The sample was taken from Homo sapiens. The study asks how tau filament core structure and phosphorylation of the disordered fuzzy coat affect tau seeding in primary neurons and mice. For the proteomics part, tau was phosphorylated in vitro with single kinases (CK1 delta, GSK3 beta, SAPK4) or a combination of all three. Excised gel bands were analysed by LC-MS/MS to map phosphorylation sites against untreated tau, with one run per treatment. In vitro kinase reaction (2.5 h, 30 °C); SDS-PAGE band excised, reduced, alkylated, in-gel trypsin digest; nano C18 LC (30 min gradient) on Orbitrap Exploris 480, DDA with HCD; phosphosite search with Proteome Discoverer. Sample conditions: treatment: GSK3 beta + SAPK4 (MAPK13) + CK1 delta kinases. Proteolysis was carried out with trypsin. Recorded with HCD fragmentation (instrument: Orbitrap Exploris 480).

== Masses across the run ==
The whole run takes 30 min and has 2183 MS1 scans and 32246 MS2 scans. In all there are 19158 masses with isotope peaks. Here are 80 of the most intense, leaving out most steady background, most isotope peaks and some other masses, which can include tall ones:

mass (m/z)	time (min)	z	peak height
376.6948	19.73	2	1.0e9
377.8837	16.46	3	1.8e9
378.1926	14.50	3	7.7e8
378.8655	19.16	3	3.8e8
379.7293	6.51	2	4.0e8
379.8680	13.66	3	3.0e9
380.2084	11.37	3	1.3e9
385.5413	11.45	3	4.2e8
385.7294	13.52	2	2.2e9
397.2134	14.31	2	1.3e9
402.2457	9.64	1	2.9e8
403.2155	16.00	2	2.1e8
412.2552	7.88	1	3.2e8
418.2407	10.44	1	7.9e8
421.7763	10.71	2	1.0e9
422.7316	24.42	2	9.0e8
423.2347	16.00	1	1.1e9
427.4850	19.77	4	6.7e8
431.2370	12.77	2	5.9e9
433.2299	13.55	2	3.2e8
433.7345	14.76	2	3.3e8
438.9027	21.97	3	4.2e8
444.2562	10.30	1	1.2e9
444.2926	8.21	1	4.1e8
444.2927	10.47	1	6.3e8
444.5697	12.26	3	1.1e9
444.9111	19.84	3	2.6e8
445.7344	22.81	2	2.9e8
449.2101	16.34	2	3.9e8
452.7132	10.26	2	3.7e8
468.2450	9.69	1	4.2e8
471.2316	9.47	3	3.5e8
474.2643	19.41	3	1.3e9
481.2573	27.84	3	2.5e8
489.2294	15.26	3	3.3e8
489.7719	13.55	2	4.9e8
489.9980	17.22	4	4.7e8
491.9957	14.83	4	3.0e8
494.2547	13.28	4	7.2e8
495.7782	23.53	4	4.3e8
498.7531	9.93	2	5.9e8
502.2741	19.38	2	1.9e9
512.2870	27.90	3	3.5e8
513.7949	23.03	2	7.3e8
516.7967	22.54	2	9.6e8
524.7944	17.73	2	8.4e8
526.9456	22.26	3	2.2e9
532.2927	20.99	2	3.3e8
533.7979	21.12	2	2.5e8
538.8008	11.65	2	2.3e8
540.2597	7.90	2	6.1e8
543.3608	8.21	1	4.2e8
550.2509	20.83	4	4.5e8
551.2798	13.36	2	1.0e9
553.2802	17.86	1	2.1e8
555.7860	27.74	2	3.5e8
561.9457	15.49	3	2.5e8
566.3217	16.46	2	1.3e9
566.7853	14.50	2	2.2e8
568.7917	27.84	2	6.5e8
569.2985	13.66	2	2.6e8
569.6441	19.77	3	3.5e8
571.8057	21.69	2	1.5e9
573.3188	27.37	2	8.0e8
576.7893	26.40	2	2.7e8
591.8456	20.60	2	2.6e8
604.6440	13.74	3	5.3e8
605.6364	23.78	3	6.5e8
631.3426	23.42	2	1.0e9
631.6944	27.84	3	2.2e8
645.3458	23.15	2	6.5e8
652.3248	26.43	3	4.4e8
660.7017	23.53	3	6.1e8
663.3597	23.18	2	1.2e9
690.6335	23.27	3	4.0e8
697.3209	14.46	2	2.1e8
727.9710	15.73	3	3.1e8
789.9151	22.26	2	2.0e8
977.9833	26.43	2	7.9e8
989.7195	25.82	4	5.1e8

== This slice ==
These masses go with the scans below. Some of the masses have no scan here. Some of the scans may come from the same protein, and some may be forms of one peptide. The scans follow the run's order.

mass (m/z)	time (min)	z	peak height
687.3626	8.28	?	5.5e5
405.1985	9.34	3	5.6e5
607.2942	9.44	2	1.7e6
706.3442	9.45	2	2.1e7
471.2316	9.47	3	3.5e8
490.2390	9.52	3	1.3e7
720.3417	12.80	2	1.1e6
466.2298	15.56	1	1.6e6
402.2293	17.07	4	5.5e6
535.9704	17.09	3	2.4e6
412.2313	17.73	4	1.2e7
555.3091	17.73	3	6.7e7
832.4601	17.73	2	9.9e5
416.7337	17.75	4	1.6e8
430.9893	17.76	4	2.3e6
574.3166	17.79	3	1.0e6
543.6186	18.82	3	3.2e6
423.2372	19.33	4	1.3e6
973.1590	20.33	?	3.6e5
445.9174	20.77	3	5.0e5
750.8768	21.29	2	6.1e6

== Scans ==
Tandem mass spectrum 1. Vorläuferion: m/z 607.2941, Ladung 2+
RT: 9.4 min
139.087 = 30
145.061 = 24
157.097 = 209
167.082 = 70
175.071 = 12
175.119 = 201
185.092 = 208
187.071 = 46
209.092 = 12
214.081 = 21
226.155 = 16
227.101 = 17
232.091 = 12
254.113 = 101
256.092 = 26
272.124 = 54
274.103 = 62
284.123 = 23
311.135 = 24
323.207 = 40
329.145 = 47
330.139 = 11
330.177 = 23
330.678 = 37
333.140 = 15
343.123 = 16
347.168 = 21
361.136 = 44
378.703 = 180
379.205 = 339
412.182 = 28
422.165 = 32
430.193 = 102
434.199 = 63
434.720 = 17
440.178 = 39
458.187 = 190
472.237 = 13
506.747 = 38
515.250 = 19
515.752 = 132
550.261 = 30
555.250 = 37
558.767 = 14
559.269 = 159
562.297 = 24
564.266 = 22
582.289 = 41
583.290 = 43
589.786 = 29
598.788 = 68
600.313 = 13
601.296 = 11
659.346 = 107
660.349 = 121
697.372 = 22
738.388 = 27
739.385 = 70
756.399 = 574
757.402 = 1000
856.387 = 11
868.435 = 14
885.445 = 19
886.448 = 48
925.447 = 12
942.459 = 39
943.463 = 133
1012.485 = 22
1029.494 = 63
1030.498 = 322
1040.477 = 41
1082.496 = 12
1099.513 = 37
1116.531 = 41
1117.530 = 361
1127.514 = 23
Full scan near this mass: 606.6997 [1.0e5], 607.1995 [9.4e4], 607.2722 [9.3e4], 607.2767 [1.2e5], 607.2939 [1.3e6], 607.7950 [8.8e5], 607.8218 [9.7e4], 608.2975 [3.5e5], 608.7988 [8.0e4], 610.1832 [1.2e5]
Match: PSSGEPPKSGDR
How sure: high, 99%
Source protein: Microtubule-associated protein tau (MAPT, P10636)
Assignments: 175.119 (y1); 347.168 (y3); 434.199 (y4); 562.297 (y5); 659.346 (y6); 330.177 (y6^2); 756.399 (y7); 378.703 (y7^2); 885.445 (y8); 942.459 (y9); 1029.494 (y10); 515.250 (y10^2); 1116.531 (y11); 558.767 (y11^2); 185.092 (b2); 272.124 (b3); 329.145 (b4); 458.187 (b5); 330.139 (y3-NH3); 738.388 (y7-H2O); 167.082 (b2-H2O); 254.113 (b3-H2O); 311.135 (b4-H2O); 440.178 (b5-H2O); 157.097 (a2); 430.193 (a5); 145.061 (internal-SG); 175.071 (internal-SS); 187.071 (internal-GE); 209.092 (internal-EP-H2O); 214.081 (internal-SSG-H2O); 226.155 (internal-PK); 227.101 (internal-EP); 232.091 (internal-SSG); 256.092 (internal-SGE-H2O); 274.103 (internal-SGE); 284.123 (internal-GEP); 323.207 (internal-PPK); 361.136 (internal-SSGE); 582.289 (internal-PPKSGD)

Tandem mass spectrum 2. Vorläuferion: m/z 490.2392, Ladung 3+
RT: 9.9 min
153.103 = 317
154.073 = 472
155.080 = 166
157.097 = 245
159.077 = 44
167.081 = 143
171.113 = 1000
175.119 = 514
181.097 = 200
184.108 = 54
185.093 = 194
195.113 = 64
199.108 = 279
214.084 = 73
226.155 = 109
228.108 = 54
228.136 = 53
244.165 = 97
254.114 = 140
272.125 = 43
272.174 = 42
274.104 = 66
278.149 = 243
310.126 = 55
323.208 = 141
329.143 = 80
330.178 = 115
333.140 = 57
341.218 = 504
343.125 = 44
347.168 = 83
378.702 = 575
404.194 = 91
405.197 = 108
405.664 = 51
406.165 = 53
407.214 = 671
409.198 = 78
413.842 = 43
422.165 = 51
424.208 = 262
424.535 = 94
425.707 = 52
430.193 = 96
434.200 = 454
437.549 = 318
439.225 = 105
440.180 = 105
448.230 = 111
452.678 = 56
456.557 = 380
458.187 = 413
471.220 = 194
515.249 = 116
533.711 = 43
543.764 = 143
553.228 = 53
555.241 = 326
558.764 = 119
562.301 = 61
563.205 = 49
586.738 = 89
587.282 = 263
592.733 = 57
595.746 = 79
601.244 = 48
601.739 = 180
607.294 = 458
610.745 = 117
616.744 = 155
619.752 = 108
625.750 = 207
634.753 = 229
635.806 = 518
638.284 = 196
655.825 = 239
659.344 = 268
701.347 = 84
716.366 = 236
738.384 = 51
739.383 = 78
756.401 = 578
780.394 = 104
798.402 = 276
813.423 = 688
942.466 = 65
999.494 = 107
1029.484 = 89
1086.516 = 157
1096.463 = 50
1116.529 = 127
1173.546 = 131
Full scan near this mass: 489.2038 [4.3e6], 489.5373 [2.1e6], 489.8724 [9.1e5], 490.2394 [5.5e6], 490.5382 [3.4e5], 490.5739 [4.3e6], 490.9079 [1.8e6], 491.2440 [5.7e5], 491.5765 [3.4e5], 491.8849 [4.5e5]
Compared with scan 1, this peptide measures about 255.12 Da heavier. The peaks in common include that scan's y1, y3, y4, y5, y6, y6^2, y7 and y7^2.
Match: TPPSSGE[Carbamidomethyl]PPKSGDR
How sure: medium, 65%
Source protein: Microtubule-associated protein tau (MAPT, P10636), if the peptide is right
Assignments: 175.119 (y1); 347.168 (y3); 434.200 (y4); 562.301 (y5); 659.344 (y6); 330.178 (y6^2); 756.401 (y7); 378.702 (y7^2); 942.466 (y8); 999.494 (y9); 1086.516 (y10); 543.764 (y10^2); 1173.546 (y11); 587.282 (y11^2); 635.806 (y12^2); 424.208 (y12^3); 456.557 (y13^3); 199.108 (b2); 738.384 (y7-H2O); 181.097 (b2-H2O); 278.149 (b3-H2O); 171.113 (a2); 254.114 (internal-PSS-H2O); 272.125 (internal-PSS); 323.208 (internal-PPK)

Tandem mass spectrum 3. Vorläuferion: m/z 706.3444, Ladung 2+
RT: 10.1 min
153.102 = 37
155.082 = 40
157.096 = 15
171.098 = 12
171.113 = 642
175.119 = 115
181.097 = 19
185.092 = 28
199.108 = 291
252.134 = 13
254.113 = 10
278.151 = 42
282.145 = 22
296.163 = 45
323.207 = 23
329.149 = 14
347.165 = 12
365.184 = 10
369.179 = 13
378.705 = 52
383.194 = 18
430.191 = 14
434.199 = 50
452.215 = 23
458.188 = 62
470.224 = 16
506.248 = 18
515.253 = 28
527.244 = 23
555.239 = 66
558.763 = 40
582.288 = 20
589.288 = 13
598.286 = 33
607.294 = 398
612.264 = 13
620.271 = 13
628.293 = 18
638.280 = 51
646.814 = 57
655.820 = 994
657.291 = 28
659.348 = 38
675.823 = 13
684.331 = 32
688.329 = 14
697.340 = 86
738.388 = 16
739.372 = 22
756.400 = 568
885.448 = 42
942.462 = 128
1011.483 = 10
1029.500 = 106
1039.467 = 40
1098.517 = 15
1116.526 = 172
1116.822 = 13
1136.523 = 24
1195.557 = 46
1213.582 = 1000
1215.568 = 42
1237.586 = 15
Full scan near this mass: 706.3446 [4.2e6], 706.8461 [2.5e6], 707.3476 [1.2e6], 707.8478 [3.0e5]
Compared with scan 1, the neutral mass is about 198.10 Da heavier. The two peak together, so the shorter may have broken off the longer in the ion source. Shared peaks include that scan's y7, y7^2, y8, y9, y10, y10^2, y11 and y11^2. Moved by the same mass: scan 1's b2 to 383.194 (b4 here), b3 to 470.224 (b5 here), b4 to 527.244 (b6 here).
Match: TPPSSGEPPKSGDR
How sure: high, 99%
Source protein: Microtubule-associated protein tau (MAPT, P10636)
Assignments: 175.119 (y1); 347.165 (y3); 434.199 (y4); 659.348 (y6); 756.400 (y7); 378.705 (y7^2); 885.448 (y8); 942.462 (y9); 1029.500 (y10); 515.253 (y10^2); 1116.526 (y11); 558.763 (y11^2); 1213.582 (y12); 607.294 (y12^2); 655.820 (y13^2); 199.108 (b2); 296.163 (b3); 383.194 (b4); 470.224 (b5); 527.244 (b6); 1237.586 (b13); 738.388 (y7-H2O); 739.372 (y7-NH3); 1011.483 (y10-H2O); 506.248 (y10-H2O^2); 1098.517 (y11-H2O); 1195.557 (y12-H2O); 598.286 (y12-H2O^2); 646.814 (y13-H2O^2); 181.097 (b2-H2O); 278.151 (b3-H2O); 365.184 (b4-H2O); 452.215 (b5-H2O); 638.280 (b7-H2O); 171.113 (a2); 697.340 (parent-H2O^2); 157.096 (internal-PS-CO); 185.092 (internal-PS); 282.145 (internal-PPS); 323.207 (internal-PPK); 369.179 (internal-PPSS); 458.188 (internal-PSSGE); 555.239 (internal-PPSSGE); 582.288 (internal-PPKSGD)

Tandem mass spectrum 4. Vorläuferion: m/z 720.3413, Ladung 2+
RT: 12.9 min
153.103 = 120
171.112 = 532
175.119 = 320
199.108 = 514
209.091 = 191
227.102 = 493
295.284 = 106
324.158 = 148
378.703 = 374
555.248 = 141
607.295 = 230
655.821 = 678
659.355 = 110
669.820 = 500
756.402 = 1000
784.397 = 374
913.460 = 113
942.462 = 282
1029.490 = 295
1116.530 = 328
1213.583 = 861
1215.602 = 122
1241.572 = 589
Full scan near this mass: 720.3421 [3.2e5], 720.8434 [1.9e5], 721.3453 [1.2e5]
Compared with scan 3, this peptide measures about 27.99 Da heavier. The peaks in common include scan 3's y7, y7^2, y9, y10, y11, y12, y12^2 and y13^2. Moved by the same mass: scan 3's b2 to 227.102, b3 to 324.158, b6 to 555.248.
Match: [Formyl]-TPPSSGEPPKSGDR
How sure: low, 55%
Competing matches: T[Formyl]PPSSGEPPKSGDR (very low, 30%)
Localization is not certain.
Source protein: Microtubule-associated protein tau (MAPT, P10636)
Assignments for the first candidate: 175.119 (y1); 659.355 (y6); 756.402 (y7); 378.703 (y7^2); 942.462 (y9); 1029.490 (y10); 1116.530 (y11); 1213.583 (y12); 607.295 (y12^2); 655.821 (y13^2); 227.102 (b2); 324.158 (b3); 555.248 (b6); 209.091 (b2-H2O); 199.108 (a2)

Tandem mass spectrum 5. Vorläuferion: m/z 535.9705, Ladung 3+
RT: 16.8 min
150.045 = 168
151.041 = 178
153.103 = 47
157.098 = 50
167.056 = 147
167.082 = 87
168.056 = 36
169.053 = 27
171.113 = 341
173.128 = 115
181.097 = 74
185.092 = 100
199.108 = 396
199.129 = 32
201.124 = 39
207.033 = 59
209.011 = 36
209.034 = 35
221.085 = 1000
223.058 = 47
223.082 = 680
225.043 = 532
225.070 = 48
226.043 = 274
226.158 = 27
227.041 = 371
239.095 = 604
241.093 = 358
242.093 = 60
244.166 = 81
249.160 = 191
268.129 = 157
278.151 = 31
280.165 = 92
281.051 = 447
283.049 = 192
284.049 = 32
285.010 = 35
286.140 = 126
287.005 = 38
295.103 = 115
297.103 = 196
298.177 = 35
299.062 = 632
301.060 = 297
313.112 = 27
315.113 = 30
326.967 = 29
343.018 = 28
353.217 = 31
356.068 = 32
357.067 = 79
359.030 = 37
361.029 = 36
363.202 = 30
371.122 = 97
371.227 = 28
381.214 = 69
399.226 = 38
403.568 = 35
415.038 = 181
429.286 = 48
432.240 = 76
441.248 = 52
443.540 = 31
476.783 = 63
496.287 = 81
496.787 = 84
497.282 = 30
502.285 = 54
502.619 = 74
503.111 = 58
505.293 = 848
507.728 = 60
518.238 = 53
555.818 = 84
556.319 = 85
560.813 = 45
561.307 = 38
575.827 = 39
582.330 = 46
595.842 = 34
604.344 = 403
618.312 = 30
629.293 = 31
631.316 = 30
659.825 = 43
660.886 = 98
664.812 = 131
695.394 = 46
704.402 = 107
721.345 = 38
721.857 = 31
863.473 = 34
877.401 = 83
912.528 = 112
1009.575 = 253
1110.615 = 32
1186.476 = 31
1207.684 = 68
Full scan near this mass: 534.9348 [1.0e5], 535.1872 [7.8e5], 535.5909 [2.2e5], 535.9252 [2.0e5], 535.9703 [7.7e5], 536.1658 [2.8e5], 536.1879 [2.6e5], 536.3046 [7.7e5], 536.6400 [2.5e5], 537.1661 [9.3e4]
Match: TPSLPTPPTREPK[Carbamidomethyl]K
How sure: low, 60%
Competing matches: TPSLPTPPTREPKK[Carbamidomethyl] (very low, 5%)
Localization is not certain.
Source protein: Microtubule-associated protein tau (MAPT, P10636), if the peptide is right
Assignments for the first candidate: 429.286 (y3); 912.528 (y7); 1009.575 (y8); 505.293 (y8^2); 555.818 (y9^2); 1207.684 (y10); 604.344 (y10^2); 660.886 (y11^2); 704.402 (y12^2); 502.285 (y13^3); 199.108 (b2); 286.140 (b3); 399.226 (b4); 496.287 (y8-H2O^2); 695.394 (y12-H2O^2); 181.097 (b2-H2O); 268.129 (b3-H2O); 381.214 (b4-H2O); 171.113 (a2); 371.227 (a4); 280.165 (internal-PSL-H2O); 298.177 (internal-PSL); 496.787 (y8-H2O^2 M+1); 502.619 (y13^3 M+1); 556.319 (y9^2 M+1)

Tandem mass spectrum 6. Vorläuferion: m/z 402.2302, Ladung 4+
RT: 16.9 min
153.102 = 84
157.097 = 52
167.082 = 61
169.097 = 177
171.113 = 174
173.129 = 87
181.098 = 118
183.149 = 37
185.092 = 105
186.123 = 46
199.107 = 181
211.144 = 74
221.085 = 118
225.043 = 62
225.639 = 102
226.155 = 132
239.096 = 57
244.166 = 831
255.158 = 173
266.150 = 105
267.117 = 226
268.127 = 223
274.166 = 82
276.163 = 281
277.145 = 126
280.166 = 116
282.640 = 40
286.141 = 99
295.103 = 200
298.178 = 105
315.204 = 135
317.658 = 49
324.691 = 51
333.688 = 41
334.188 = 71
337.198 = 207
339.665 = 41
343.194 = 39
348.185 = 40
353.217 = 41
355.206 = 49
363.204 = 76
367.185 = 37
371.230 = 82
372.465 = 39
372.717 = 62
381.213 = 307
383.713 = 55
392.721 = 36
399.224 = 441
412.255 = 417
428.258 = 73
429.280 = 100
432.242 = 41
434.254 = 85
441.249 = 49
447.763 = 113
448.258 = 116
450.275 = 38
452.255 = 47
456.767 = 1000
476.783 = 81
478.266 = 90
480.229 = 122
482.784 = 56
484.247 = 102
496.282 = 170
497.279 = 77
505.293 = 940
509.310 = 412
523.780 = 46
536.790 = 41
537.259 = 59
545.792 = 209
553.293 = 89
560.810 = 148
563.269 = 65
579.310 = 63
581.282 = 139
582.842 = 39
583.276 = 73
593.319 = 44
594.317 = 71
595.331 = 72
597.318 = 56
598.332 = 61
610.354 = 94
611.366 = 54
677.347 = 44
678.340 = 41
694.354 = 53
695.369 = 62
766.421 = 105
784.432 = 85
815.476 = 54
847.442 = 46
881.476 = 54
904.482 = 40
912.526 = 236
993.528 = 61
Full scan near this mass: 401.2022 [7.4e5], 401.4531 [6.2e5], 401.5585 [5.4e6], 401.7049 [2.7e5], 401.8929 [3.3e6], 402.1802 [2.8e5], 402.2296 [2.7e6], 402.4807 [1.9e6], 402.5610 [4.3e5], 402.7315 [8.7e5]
Match: TPSLPTPPTREPK[Carbamidomethyl]K
How sure: low, 55%
Competing matches: TPSLPTPPTREPKK[Carbamidomethyl] (very low, 10%); TPSLPTPPTREK[Carbamidomethyl]PK (very low, 5%)
Source protein: Microtubule-associated protein tau (MAPT, P10636), if the peptide is right
Assignments for the first candidate: 429.280 (y3); 815.476 (y6); 912.526 (y7); 456.767 (y7^2); 505.293 (y8^2); 337.198 (y8^3); 199.107 (b2); 286.141 (b3); 399.224 (b4); 496.282 (b5); 597.318 (b6); 315.204 (y2-NH3); 412.255 (y3-NH3); 447.763 (y7-H2O^2); 448.258 (y7-NH3^2); 595.331 (y10-H2O^2); 181.098 (b2-H2O); 268.127 (b3-H2O); 381.213 (b4-H2O); 478.266 (b5-H2O); 579.310 (b6-H2O); 171.113 (a2); 371.230 (a4); 157.097 (internal-PS-CO); 167.082 (internal-PS-H2O); 183.149 (internal-LP-CO); 185.092 (internal-PS); 211.144 (internal-LP); 280.166 (internal-PSL-H2O); 298.178 (internal-PSL); 355.206 (internal-PTR); 766.421 (internal-PTREPK[Carbamidomethyl])

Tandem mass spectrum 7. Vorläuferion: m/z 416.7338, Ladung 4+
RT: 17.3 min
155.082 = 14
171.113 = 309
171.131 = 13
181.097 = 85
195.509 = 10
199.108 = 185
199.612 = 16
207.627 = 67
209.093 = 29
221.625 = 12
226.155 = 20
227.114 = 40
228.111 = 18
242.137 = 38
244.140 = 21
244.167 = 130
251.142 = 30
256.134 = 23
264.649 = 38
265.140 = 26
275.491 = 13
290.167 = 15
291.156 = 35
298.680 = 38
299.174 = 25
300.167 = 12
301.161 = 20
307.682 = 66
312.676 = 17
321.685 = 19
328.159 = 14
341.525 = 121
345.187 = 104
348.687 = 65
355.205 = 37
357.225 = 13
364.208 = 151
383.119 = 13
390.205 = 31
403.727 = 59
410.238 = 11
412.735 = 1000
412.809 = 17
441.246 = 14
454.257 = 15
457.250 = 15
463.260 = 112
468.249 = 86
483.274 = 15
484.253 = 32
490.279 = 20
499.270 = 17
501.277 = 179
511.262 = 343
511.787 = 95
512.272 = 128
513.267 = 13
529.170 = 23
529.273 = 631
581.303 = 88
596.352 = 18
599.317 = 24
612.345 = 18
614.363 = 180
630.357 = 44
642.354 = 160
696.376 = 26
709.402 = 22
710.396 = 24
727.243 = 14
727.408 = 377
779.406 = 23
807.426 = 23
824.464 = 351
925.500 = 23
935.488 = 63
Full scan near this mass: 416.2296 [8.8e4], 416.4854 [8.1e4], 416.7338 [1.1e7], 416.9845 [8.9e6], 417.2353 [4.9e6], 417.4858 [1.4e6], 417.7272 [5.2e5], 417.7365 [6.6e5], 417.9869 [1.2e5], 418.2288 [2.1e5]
Match: SRTPSLPTPPTREPK
How sure: high, 99%
Source protein: Microtubule-associated protein tau (MAPT, P10636)
Assignments: 244.167 (y2); 630.357 (y5); 727.408 (y6); 364.208 (y6^2); 824.464 (y7); 412.735 (y7^2); 275.491 (y7^3); 925.500 (y8); 463.260 (y8^2); 511.787 (y9^2); 341.525 (y9^3); 244.140 (b2); 345.187 (b3); 221.625 (b4^2); 529.273 (b5); 265.140 (b5^2); 642.354 (b6); 321.685 (b6^2); 226.155 (y2-H2O); 612.345 (y5-H2O); 709.402 (y6-H2O); 355.205 (y6-H2O^2); 807.426 (y7-NH3); 403.727 (y7-H2O^2); 454.257 (y8-H2O^2); 227.114 (b2-NH3); 328.159 (b3-NH3); 511.262 (b5-H2O); 256.134 (b5-H2O^2); 312.676 (b6-H2O^2); 501.277 (a5); 614.363 (a6); 171.113 (internal-TP-CO); 181.097 (internal-TP-H2O); 199.108 (internal-TP); 484.253 (internal-PTRE); 581.303 (internal-PPTRE)

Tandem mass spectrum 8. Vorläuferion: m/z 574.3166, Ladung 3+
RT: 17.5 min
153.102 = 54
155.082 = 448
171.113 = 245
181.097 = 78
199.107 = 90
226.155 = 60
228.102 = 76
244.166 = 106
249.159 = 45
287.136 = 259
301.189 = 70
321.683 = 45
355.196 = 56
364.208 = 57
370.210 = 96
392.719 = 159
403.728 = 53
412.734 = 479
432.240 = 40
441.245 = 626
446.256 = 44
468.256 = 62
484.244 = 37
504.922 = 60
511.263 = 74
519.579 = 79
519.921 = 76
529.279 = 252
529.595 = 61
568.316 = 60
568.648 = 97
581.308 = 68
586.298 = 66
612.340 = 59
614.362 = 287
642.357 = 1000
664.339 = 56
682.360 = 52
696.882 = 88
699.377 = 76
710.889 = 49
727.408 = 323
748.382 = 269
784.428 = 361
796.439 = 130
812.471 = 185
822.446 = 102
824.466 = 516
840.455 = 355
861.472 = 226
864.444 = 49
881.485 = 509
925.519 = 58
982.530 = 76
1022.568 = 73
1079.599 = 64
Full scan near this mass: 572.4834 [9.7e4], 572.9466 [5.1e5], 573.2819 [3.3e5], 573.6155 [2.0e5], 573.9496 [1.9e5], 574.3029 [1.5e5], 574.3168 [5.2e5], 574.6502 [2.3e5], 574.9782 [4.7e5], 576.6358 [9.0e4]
Against scan 7, this peptide measures about 57.02 Da heavier. The peaks in common include that scan's b5, b6, b6^2 and y2. Moved by the same mass, divided by the ion's charge: that scan's y6 to 784.428, y6^2 to 392.719, y7 to 881.485, y7^2 to 441.245, y8 to 982.530.
Match: SRTPSLPTPPTRE[Carbamidomethyl]PK
How sure: low, 55%
Competing matches: SRTPSLPTPPTREPK[Carbamidomethyl] (very low, 10%)
Localization is not certain.
Source protein: Microtubule-associated protein tau (MAPT, P10636), if the peptide is right
Assignments for the first candidate: 244.166 (y2); 784.428 (y6); 392.719 (y6^2); 881.485 (y7); 441.245 (y7^2); 982.530 (y8); 1079.599 (y9); 529.279 (b5); 642.357 (b6); 321.683 (b6^2); 370.210 (b7^2); 840.455 (b8); 568.316 (b11^2); 226.155 (y2-H2O); 432.240 (y7-H2O^2); 511.263 (b5-H2O); 822.446 (b8-H2O); 614.362 (a6); 568.648 (parent-NH3^3); 171.113 (internal-TP-CO); 181.097 (internal-TP-H2O); 199.107 (internal-TP)

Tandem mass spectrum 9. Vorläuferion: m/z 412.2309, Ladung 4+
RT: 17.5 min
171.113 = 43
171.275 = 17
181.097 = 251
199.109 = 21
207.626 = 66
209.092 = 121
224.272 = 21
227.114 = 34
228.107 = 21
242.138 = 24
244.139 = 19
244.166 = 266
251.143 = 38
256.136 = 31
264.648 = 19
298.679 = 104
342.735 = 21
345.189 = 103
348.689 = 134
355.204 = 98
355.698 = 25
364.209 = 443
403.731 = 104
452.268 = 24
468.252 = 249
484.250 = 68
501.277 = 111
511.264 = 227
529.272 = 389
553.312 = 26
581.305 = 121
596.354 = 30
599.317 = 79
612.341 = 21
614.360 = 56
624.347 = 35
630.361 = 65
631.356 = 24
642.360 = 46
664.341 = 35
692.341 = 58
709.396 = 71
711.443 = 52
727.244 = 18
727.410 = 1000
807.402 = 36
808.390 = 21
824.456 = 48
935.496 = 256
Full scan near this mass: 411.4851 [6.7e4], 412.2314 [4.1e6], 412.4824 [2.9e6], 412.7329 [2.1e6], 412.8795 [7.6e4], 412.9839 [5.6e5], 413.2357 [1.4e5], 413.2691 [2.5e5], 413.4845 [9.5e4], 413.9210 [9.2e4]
Relative to scan 7, the neutral mass is about 18.01 Da lighter. Shared peaks include scan 7's b3, b5, b6, y2, y5, y6, y6^2 and y7.
Match: SRTPSLPT[Dehydrated]PPTREPK
How sure: medium, 75%
Source protein: Microtubule-associated protein tau (MAPT, P10636), if the peptide is right
Assignments: 244.166 (y2); 630.361 (y5); 727.410 (y6); 364.209 (y6^2); 824.456 (y7); 244.139 (b2); 345.189 (b3); 529.272 (b5); 642.360 (b6); 468.252 (b13^3); 612.341 (y5-H2O); 709.396 (y6-H2O); 355.698 (y6-NH3^2); 403.731 (y7-H2O^2); 227.114 (b2-NH3); 511.264 (b5-H2O); 256.136 (b5-H2O^2); 624.347 (b6-H2O); 501.277 (a5); 614.360 (a6); 171.113 (internal-TP-CO); 181.097 (internal-PT[Dehydrated]); 199.109 (internal-TP); 484.250 (internal-PTRE); 581.305 (internal-PPTRE)

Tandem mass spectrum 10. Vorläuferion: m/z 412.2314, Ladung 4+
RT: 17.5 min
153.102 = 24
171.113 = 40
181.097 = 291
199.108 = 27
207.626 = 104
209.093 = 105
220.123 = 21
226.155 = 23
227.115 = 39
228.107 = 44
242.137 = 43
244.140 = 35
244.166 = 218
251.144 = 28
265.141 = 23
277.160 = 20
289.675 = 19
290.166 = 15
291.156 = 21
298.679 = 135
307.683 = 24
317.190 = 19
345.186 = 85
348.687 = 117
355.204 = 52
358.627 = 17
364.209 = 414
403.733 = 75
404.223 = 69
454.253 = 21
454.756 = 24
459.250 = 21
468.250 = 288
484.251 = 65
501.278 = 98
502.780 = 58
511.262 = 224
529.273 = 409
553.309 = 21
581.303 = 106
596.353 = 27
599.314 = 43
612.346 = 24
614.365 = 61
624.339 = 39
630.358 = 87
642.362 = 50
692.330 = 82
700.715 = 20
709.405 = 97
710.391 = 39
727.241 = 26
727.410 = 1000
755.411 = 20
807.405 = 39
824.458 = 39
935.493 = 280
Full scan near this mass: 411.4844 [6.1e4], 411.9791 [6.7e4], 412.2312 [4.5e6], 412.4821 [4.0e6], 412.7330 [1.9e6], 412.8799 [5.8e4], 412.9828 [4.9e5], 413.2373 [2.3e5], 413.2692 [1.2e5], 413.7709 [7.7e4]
Match: unassigned

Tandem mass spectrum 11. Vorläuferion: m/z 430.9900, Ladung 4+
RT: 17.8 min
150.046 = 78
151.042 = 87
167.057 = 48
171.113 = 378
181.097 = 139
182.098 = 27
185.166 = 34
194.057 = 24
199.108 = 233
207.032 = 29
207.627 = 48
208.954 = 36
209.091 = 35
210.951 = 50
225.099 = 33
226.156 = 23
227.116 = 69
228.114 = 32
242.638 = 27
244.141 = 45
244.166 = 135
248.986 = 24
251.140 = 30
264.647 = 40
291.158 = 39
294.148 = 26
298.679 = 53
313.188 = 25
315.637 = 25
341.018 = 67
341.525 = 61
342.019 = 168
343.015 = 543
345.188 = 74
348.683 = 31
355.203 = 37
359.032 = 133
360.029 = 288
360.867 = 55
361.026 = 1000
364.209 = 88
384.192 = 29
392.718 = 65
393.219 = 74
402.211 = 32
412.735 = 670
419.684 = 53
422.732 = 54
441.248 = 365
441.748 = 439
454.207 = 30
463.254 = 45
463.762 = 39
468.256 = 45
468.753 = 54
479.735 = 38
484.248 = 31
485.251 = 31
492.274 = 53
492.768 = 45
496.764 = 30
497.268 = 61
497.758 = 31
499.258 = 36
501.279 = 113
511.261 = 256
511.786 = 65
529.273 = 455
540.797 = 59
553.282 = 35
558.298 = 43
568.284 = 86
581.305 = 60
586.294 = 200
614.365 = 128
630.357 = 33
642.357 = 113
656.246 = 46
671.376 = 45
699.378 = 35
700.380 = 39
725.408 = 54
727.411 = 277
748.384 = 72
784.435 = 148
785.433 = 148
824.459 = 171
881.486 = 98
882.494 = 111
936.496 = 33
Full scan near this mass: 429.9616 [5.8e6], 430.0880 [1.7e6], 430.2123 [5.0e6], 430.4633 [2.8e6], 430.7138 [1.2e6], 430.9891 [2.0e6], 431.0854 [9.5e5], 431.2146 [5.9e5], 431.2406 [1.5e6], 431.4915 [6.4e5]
Match: none found

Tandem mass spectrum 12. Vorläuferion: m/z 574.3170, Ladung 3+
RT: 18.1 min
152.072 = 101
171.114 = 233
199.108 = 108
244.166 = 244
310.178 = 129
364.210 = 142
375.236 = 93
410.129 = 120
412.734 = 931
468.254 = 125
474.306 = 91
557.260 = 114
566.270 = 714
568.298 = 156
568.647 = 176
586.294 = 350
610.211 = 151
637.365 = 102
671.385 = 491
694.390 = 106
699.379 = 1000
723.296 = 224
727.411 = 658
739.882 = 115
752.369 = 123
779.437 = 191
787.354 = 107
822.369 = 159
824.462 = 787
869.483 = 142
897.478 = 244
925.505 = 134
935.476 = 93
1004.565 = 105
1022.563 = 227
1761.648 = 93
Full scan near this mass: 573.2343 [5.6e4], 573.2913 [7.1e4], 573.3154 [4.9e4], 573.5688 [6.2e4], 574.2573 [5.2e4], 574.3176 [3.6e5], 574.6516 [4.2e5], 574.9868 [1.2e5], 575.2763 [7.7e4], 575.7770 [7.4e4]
Match: [Carbamidomethyl]-SRTPSLPTPPTREPK
How sure: very low, 35%
Source protein: Microtubule-associated protein tau (MAPT, P10636), if the peptide is right
Assignments: 244.166 (y2); 727.411 (y6); 364.210 (y6^2); 824.462 (y7); 412.734 (y7^2); 925.505 (y8); 1022.563 (y9); 586.294 (b5); 699.379 (b6); 897.478 (b8); 671.385 (a6); 869.483 (a8); 171.114 (internal-TP-CO); 199.108 (internal-TP)

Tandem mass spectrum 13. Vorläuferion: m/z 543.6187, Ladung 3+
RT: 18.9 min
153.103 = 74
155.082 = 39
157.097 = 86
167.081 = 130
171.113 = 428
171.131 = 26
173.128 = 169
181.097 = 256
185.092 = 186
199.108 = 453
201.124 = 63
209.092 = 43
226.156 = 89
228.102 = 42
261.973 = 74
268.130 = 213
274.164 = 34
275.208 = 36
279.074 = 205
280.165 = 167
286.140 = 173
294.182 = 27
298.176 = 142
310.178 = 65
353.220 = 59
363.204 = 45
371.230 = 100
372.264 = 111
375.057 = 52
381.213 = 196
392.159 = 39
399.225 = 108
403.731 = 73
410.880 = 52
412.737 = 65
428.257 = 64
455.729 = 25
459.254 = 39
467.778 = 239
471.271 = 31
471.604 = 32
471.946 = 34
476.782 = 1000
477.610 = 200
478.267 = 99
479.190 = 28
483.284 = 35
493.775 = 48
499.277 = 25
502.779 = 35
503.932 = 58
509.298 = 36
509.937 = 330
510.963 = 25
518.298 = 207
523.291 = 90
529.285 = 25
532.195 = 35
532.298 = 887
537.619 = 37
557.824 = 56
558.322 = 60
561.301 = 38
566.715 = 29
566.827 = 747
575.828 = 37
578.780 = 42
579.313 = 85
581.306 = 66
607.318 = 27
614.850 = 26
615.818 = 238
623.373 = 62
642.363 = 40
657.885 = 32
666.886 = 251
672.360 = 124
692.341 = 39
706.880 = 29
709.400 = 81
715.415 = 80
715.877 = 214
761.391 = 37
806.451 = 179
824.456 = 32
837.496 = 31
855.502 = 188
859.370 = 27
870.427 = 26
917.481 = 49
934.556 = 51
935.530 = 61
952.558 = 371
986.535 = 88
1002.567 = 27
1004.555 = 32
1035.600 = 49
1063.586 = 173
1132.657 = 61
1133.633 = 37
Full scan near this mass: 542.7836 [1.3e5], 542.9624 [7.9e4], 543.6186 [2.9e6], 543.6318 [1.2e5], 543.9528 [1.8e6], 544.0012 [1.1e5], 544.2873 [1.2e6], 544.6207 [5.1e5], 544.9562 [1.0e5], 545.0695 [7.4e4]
Match: TPSLPT[Phospho]PPTREPKK
How sure: high, 99%
Source protein: Microtubule-associated protein tau (MAPT, P10636)
Assignments: 275.208 (y2); 372.264 (y3); 855.502 (y7); 428.257 (y7^2); 952.558 (y8); 476.782 (y8^2); 615.818 (y10^2); 672.360 (y11^2); 715.877 (y12^2); 509.937 (y13^3); 199.108 (b2); 286.140 (b3); 399.225 (b4); 837.496 (y7-H2O); 934.556 (y8-H2O); 935.530 (y8-NH3); 467.778 (y8-H2O^2); 1035.600 (y9-H3PO4); 518.298 (y9-H3PO4^2); 1132.657 (y10-H3PO4); 566.827 (y10-H3PO4^2); 623.373 (y11-H3PO4^2); 666.886 (y12-H3PO4^2); 715.415 (y13-H3PO4^2); 181.097 (b2-H2O); 268.130 (b3-H2O); 381.213 (b4-H2O); 478.267 (b5-H2O); 579.313 (b6-H3PO4); 171.113 (a2); 371.230 (a4); 510.963 (parent-H3PO4^3); 537.619 (parent-H2O^3); 157.097 (internal-PS-CO); 167.081 (internal-PS-H2O); 173.128 (internal-SL-CO); 185.092 (internal-PS); 201.124 (internal-SL); 226.156 (internal-PK); 279.074 (internal-PT[Phospho]); 280.165 (internal-PSL-H2O); 298.176 (internal-PSL); 392.159 (internal-LPT[Phospho]); 479.190 (internal-SLPT[Phospho]); 581.306 (internal-PPTRE); 709.400 (internal-PTREPK)

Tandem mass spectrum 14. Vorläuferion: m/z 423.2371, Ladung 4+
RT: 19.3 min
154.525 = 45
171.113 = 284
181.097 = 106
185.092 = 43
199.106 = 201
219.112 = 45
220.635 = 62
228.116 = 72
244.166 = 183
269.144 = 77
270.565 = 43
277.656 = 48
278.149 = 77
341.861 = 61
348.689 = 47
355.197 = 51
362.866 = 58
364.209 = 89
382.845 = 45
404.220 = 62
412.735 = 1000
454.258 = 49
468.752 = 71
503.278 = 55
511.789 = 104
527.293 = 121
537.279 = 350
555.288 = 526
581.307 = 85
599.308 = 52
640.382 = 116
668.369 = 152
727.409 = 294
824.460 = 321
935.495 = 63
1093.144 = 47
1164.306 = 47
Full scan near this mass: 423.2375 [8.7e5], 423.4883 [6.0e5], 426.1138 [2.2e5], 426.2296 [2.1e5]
Match: [Delta:H(2)C(2)]-SRTPSLPTPPTREPK
How sure: very low, 35%
Source protein: Microtubule-associated protein tau (MAPT, P10636), if the peptide is right
Assignments: 244.166 (y2); 727.409 (y6); 364.209 (y6^2); 824.460 (y7); 412.735 (y7^2); 511.789 (y9^2); 555.288 (b5); 278.149 (b5^2); 668.369 (b6); 581.307 (b11^2); 355.197 (y3-H2O); 404.220 (y7-NH3^2); 454.258 (y8-H2O^2); 503.278 (y9-NH3^2); 537.279 (b5-H2O); 269.144 (b5-H2O^2); 527.293 (a5); 640.382 (a6); 171.113 (internal-TP-CO); 181.097 (internal-TP-H2O); 185.092 (internal-PS); 199.106 (internal-TP)

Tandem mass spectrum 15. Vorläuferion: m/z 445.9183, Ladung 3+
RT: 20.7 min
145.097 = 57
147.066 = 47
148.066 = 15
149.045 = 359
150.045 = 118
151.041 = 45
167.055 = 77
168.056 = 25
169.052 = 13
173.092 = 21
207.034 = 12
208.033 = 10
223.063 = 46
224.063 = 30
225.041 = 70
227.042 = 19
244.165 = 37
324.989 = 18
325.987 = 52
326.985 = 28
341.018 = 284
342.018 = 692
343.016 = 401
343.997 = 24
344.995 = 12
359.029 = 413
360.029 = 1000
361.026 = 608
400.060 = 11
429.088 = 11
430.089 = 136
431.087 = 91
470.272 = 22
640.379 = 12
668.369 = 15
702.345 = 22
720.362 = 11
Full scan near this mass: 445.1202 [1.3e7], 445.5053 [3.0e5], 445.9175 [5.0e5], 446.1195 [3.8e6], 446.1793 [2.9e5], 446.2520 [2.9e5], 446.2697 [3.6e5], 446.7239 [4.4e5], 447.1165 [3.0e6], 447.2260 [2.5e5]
Match: no reliable match

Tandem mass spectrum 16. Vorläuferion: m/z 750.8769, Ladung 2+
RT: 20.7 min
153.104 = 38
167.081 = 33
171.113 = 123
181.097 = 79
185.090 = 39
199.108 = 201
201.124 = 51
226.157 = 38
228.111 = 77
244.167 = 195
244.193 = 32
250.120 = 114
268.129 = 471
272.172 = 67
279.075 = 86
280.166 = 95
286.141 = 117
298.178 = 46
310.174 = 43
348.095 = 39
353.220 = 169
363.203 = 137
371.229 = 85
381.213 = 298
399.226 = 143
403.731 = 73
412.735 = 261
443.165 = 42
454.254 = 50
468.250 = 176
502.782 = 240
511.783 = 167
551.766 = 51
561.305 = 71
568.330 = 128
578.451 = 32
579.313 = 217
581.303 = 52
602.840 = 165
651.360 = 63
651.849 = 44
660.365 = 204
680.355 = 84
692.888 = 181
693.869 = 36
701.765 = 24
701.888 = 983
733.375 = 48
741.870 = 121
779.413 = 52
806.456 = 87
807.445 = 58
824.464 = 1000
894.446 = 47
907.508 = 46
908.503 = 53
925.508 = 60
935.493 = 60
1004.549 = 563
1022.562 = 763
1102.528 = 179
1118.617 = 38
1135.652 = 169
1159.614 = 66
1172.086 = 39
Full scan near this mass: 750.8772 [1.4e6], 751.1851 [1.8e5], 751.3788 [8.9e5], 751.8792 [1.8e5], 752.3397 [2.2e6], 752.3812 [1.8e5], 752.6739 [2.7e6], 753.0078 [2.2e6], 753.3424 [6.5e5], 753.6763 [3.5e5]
Compared with scan 13, the neutral mass is about 128.10 Da lighter. Shared peaks include that scan's b2, b3 and b4. Shifted by that mass, divided by the ion's charge: scan 13's y3 to 244.167 (y2 here), y8 to 824.464 (y7 here), y8^2 to 412.735 (y7^2 here), y10^2 to 551.766 (y9^2 here).
Match: TPSLPT[Phospho]PPTREPK
How sure: medium, 80%
Competing matches: TPS[Phospho]LPTPPTREPK (very low, 15%)
Localization is not certain.
Source protein: Microtubule-associated protein tau (MAPT, P10636)
Assignments for the first candidate: 244.167 (y2); 824.464 (y7); 412.735 (y7^2); 1102.528 (y9); 551.766 (y9^2); 199.108 (b2); 286.141 (b3); 399.226 (b4); 226.157 (y2-H2O); 806.456 (y7-H2O); 807.445 (y7-NH3); 403.731 (y7-H2O^2); 907.508 (y8-H3PO4); 454.254 (y8-H3PO4^2); 1004.549 (y9-H3PO4); 502.782 (y9-H3PO4^2); 602.840 (y11-H3PO4^2); 651.360 (y12-H3PO4^2); 181.097 (b2-H2O); 268.129 (b3-H2O); 381.213 (b4-H2O); 579.313 (b6-H3PO4); 1159.614 (b11-H3PO4); 171.113 (a2); 371.229 (a4); 701.888 (parent-H3PO4^2); 741.870 (parent-H2O^2); 167.081 (internal-PS-H2O); 185.090 (internal-PS); 201.124 (internal-SL); 279.075 (internal-PT[Phospho]); 280.166 (internal-PSL-H2O); 298.178 (internal-PSL); 581.303 (internal-PPTRE)

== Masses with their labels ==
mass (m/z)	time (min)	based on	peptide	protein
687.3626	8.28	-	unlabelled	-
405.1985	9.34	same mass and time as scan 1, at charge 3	PSSGEPPKSGDR	MAPT
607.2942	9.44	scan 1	PSSGEPPKSGDR	MAPT
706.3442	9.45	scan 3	TPPSSGEPPKSGDR	MAPT
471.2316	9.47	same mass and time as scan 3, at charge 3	TPPSSGEPPKSGDR	MAPT
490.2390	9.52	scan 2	TPPSSGE[Carbamidomethyl]PPKSGDR (uncertain)	MAPT, if the peptide is right
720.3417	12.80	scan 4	[Formyl]-TPPSSGEPPKSGDR (site uncertain)	MAPT
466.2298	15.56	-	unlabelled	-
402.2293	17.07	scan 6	TPSLPTPPTREPK[Carbamidomethyl]K (uncertain)	MAPT, if the peptide is right
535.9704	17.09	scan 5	TPSLPTPPTREPK[Carbamidomethyl]K (uncertain)	MAPT, if the peptide is right
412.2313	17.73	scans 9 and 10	SRTPSLPT[Dehydrated]PPTREPK (uncertain)	MAPT, if the peptide is right
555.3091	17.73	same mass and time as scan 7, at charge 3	SRTPSLPTPPTREPK	MAPT
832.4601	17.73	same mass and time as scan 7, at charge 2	SRTPSLPTPPTREPK	MAPT
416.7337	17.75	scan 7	SRTPSLPTPPTREPK	MAPT
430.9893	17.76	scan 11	unlabelled	-
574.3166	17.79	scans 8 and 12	SRTPSLPTPPTRE[Carbamidomethyl]PK (uncertain)	MAPT, if the peptide is right
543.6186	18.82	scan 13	TPSLPT[Phospho]PPTREPKK	MAPT
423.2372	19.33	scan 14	[Delta:H(2)C(2)]-SRTPSLPTPPTREPK (only a guess)	MAPT, if the peptide is right
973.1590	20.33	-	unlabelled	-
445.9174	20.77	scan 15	unlabelled	-
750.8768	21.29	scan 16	TPSLPT[Phospho]PPTREPK (site uncertain)	MAPT

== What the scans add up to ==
- Scans 1, 3, 4, 7, 13 and 16: 5 peptides of Microtubule-associated protein tau (MAPT, P10636). These scans cover residues 498-511 and 527-542 of its 758 residues. Scans 2, 5, 6, 8, 9, 12 and 14 may belong here too.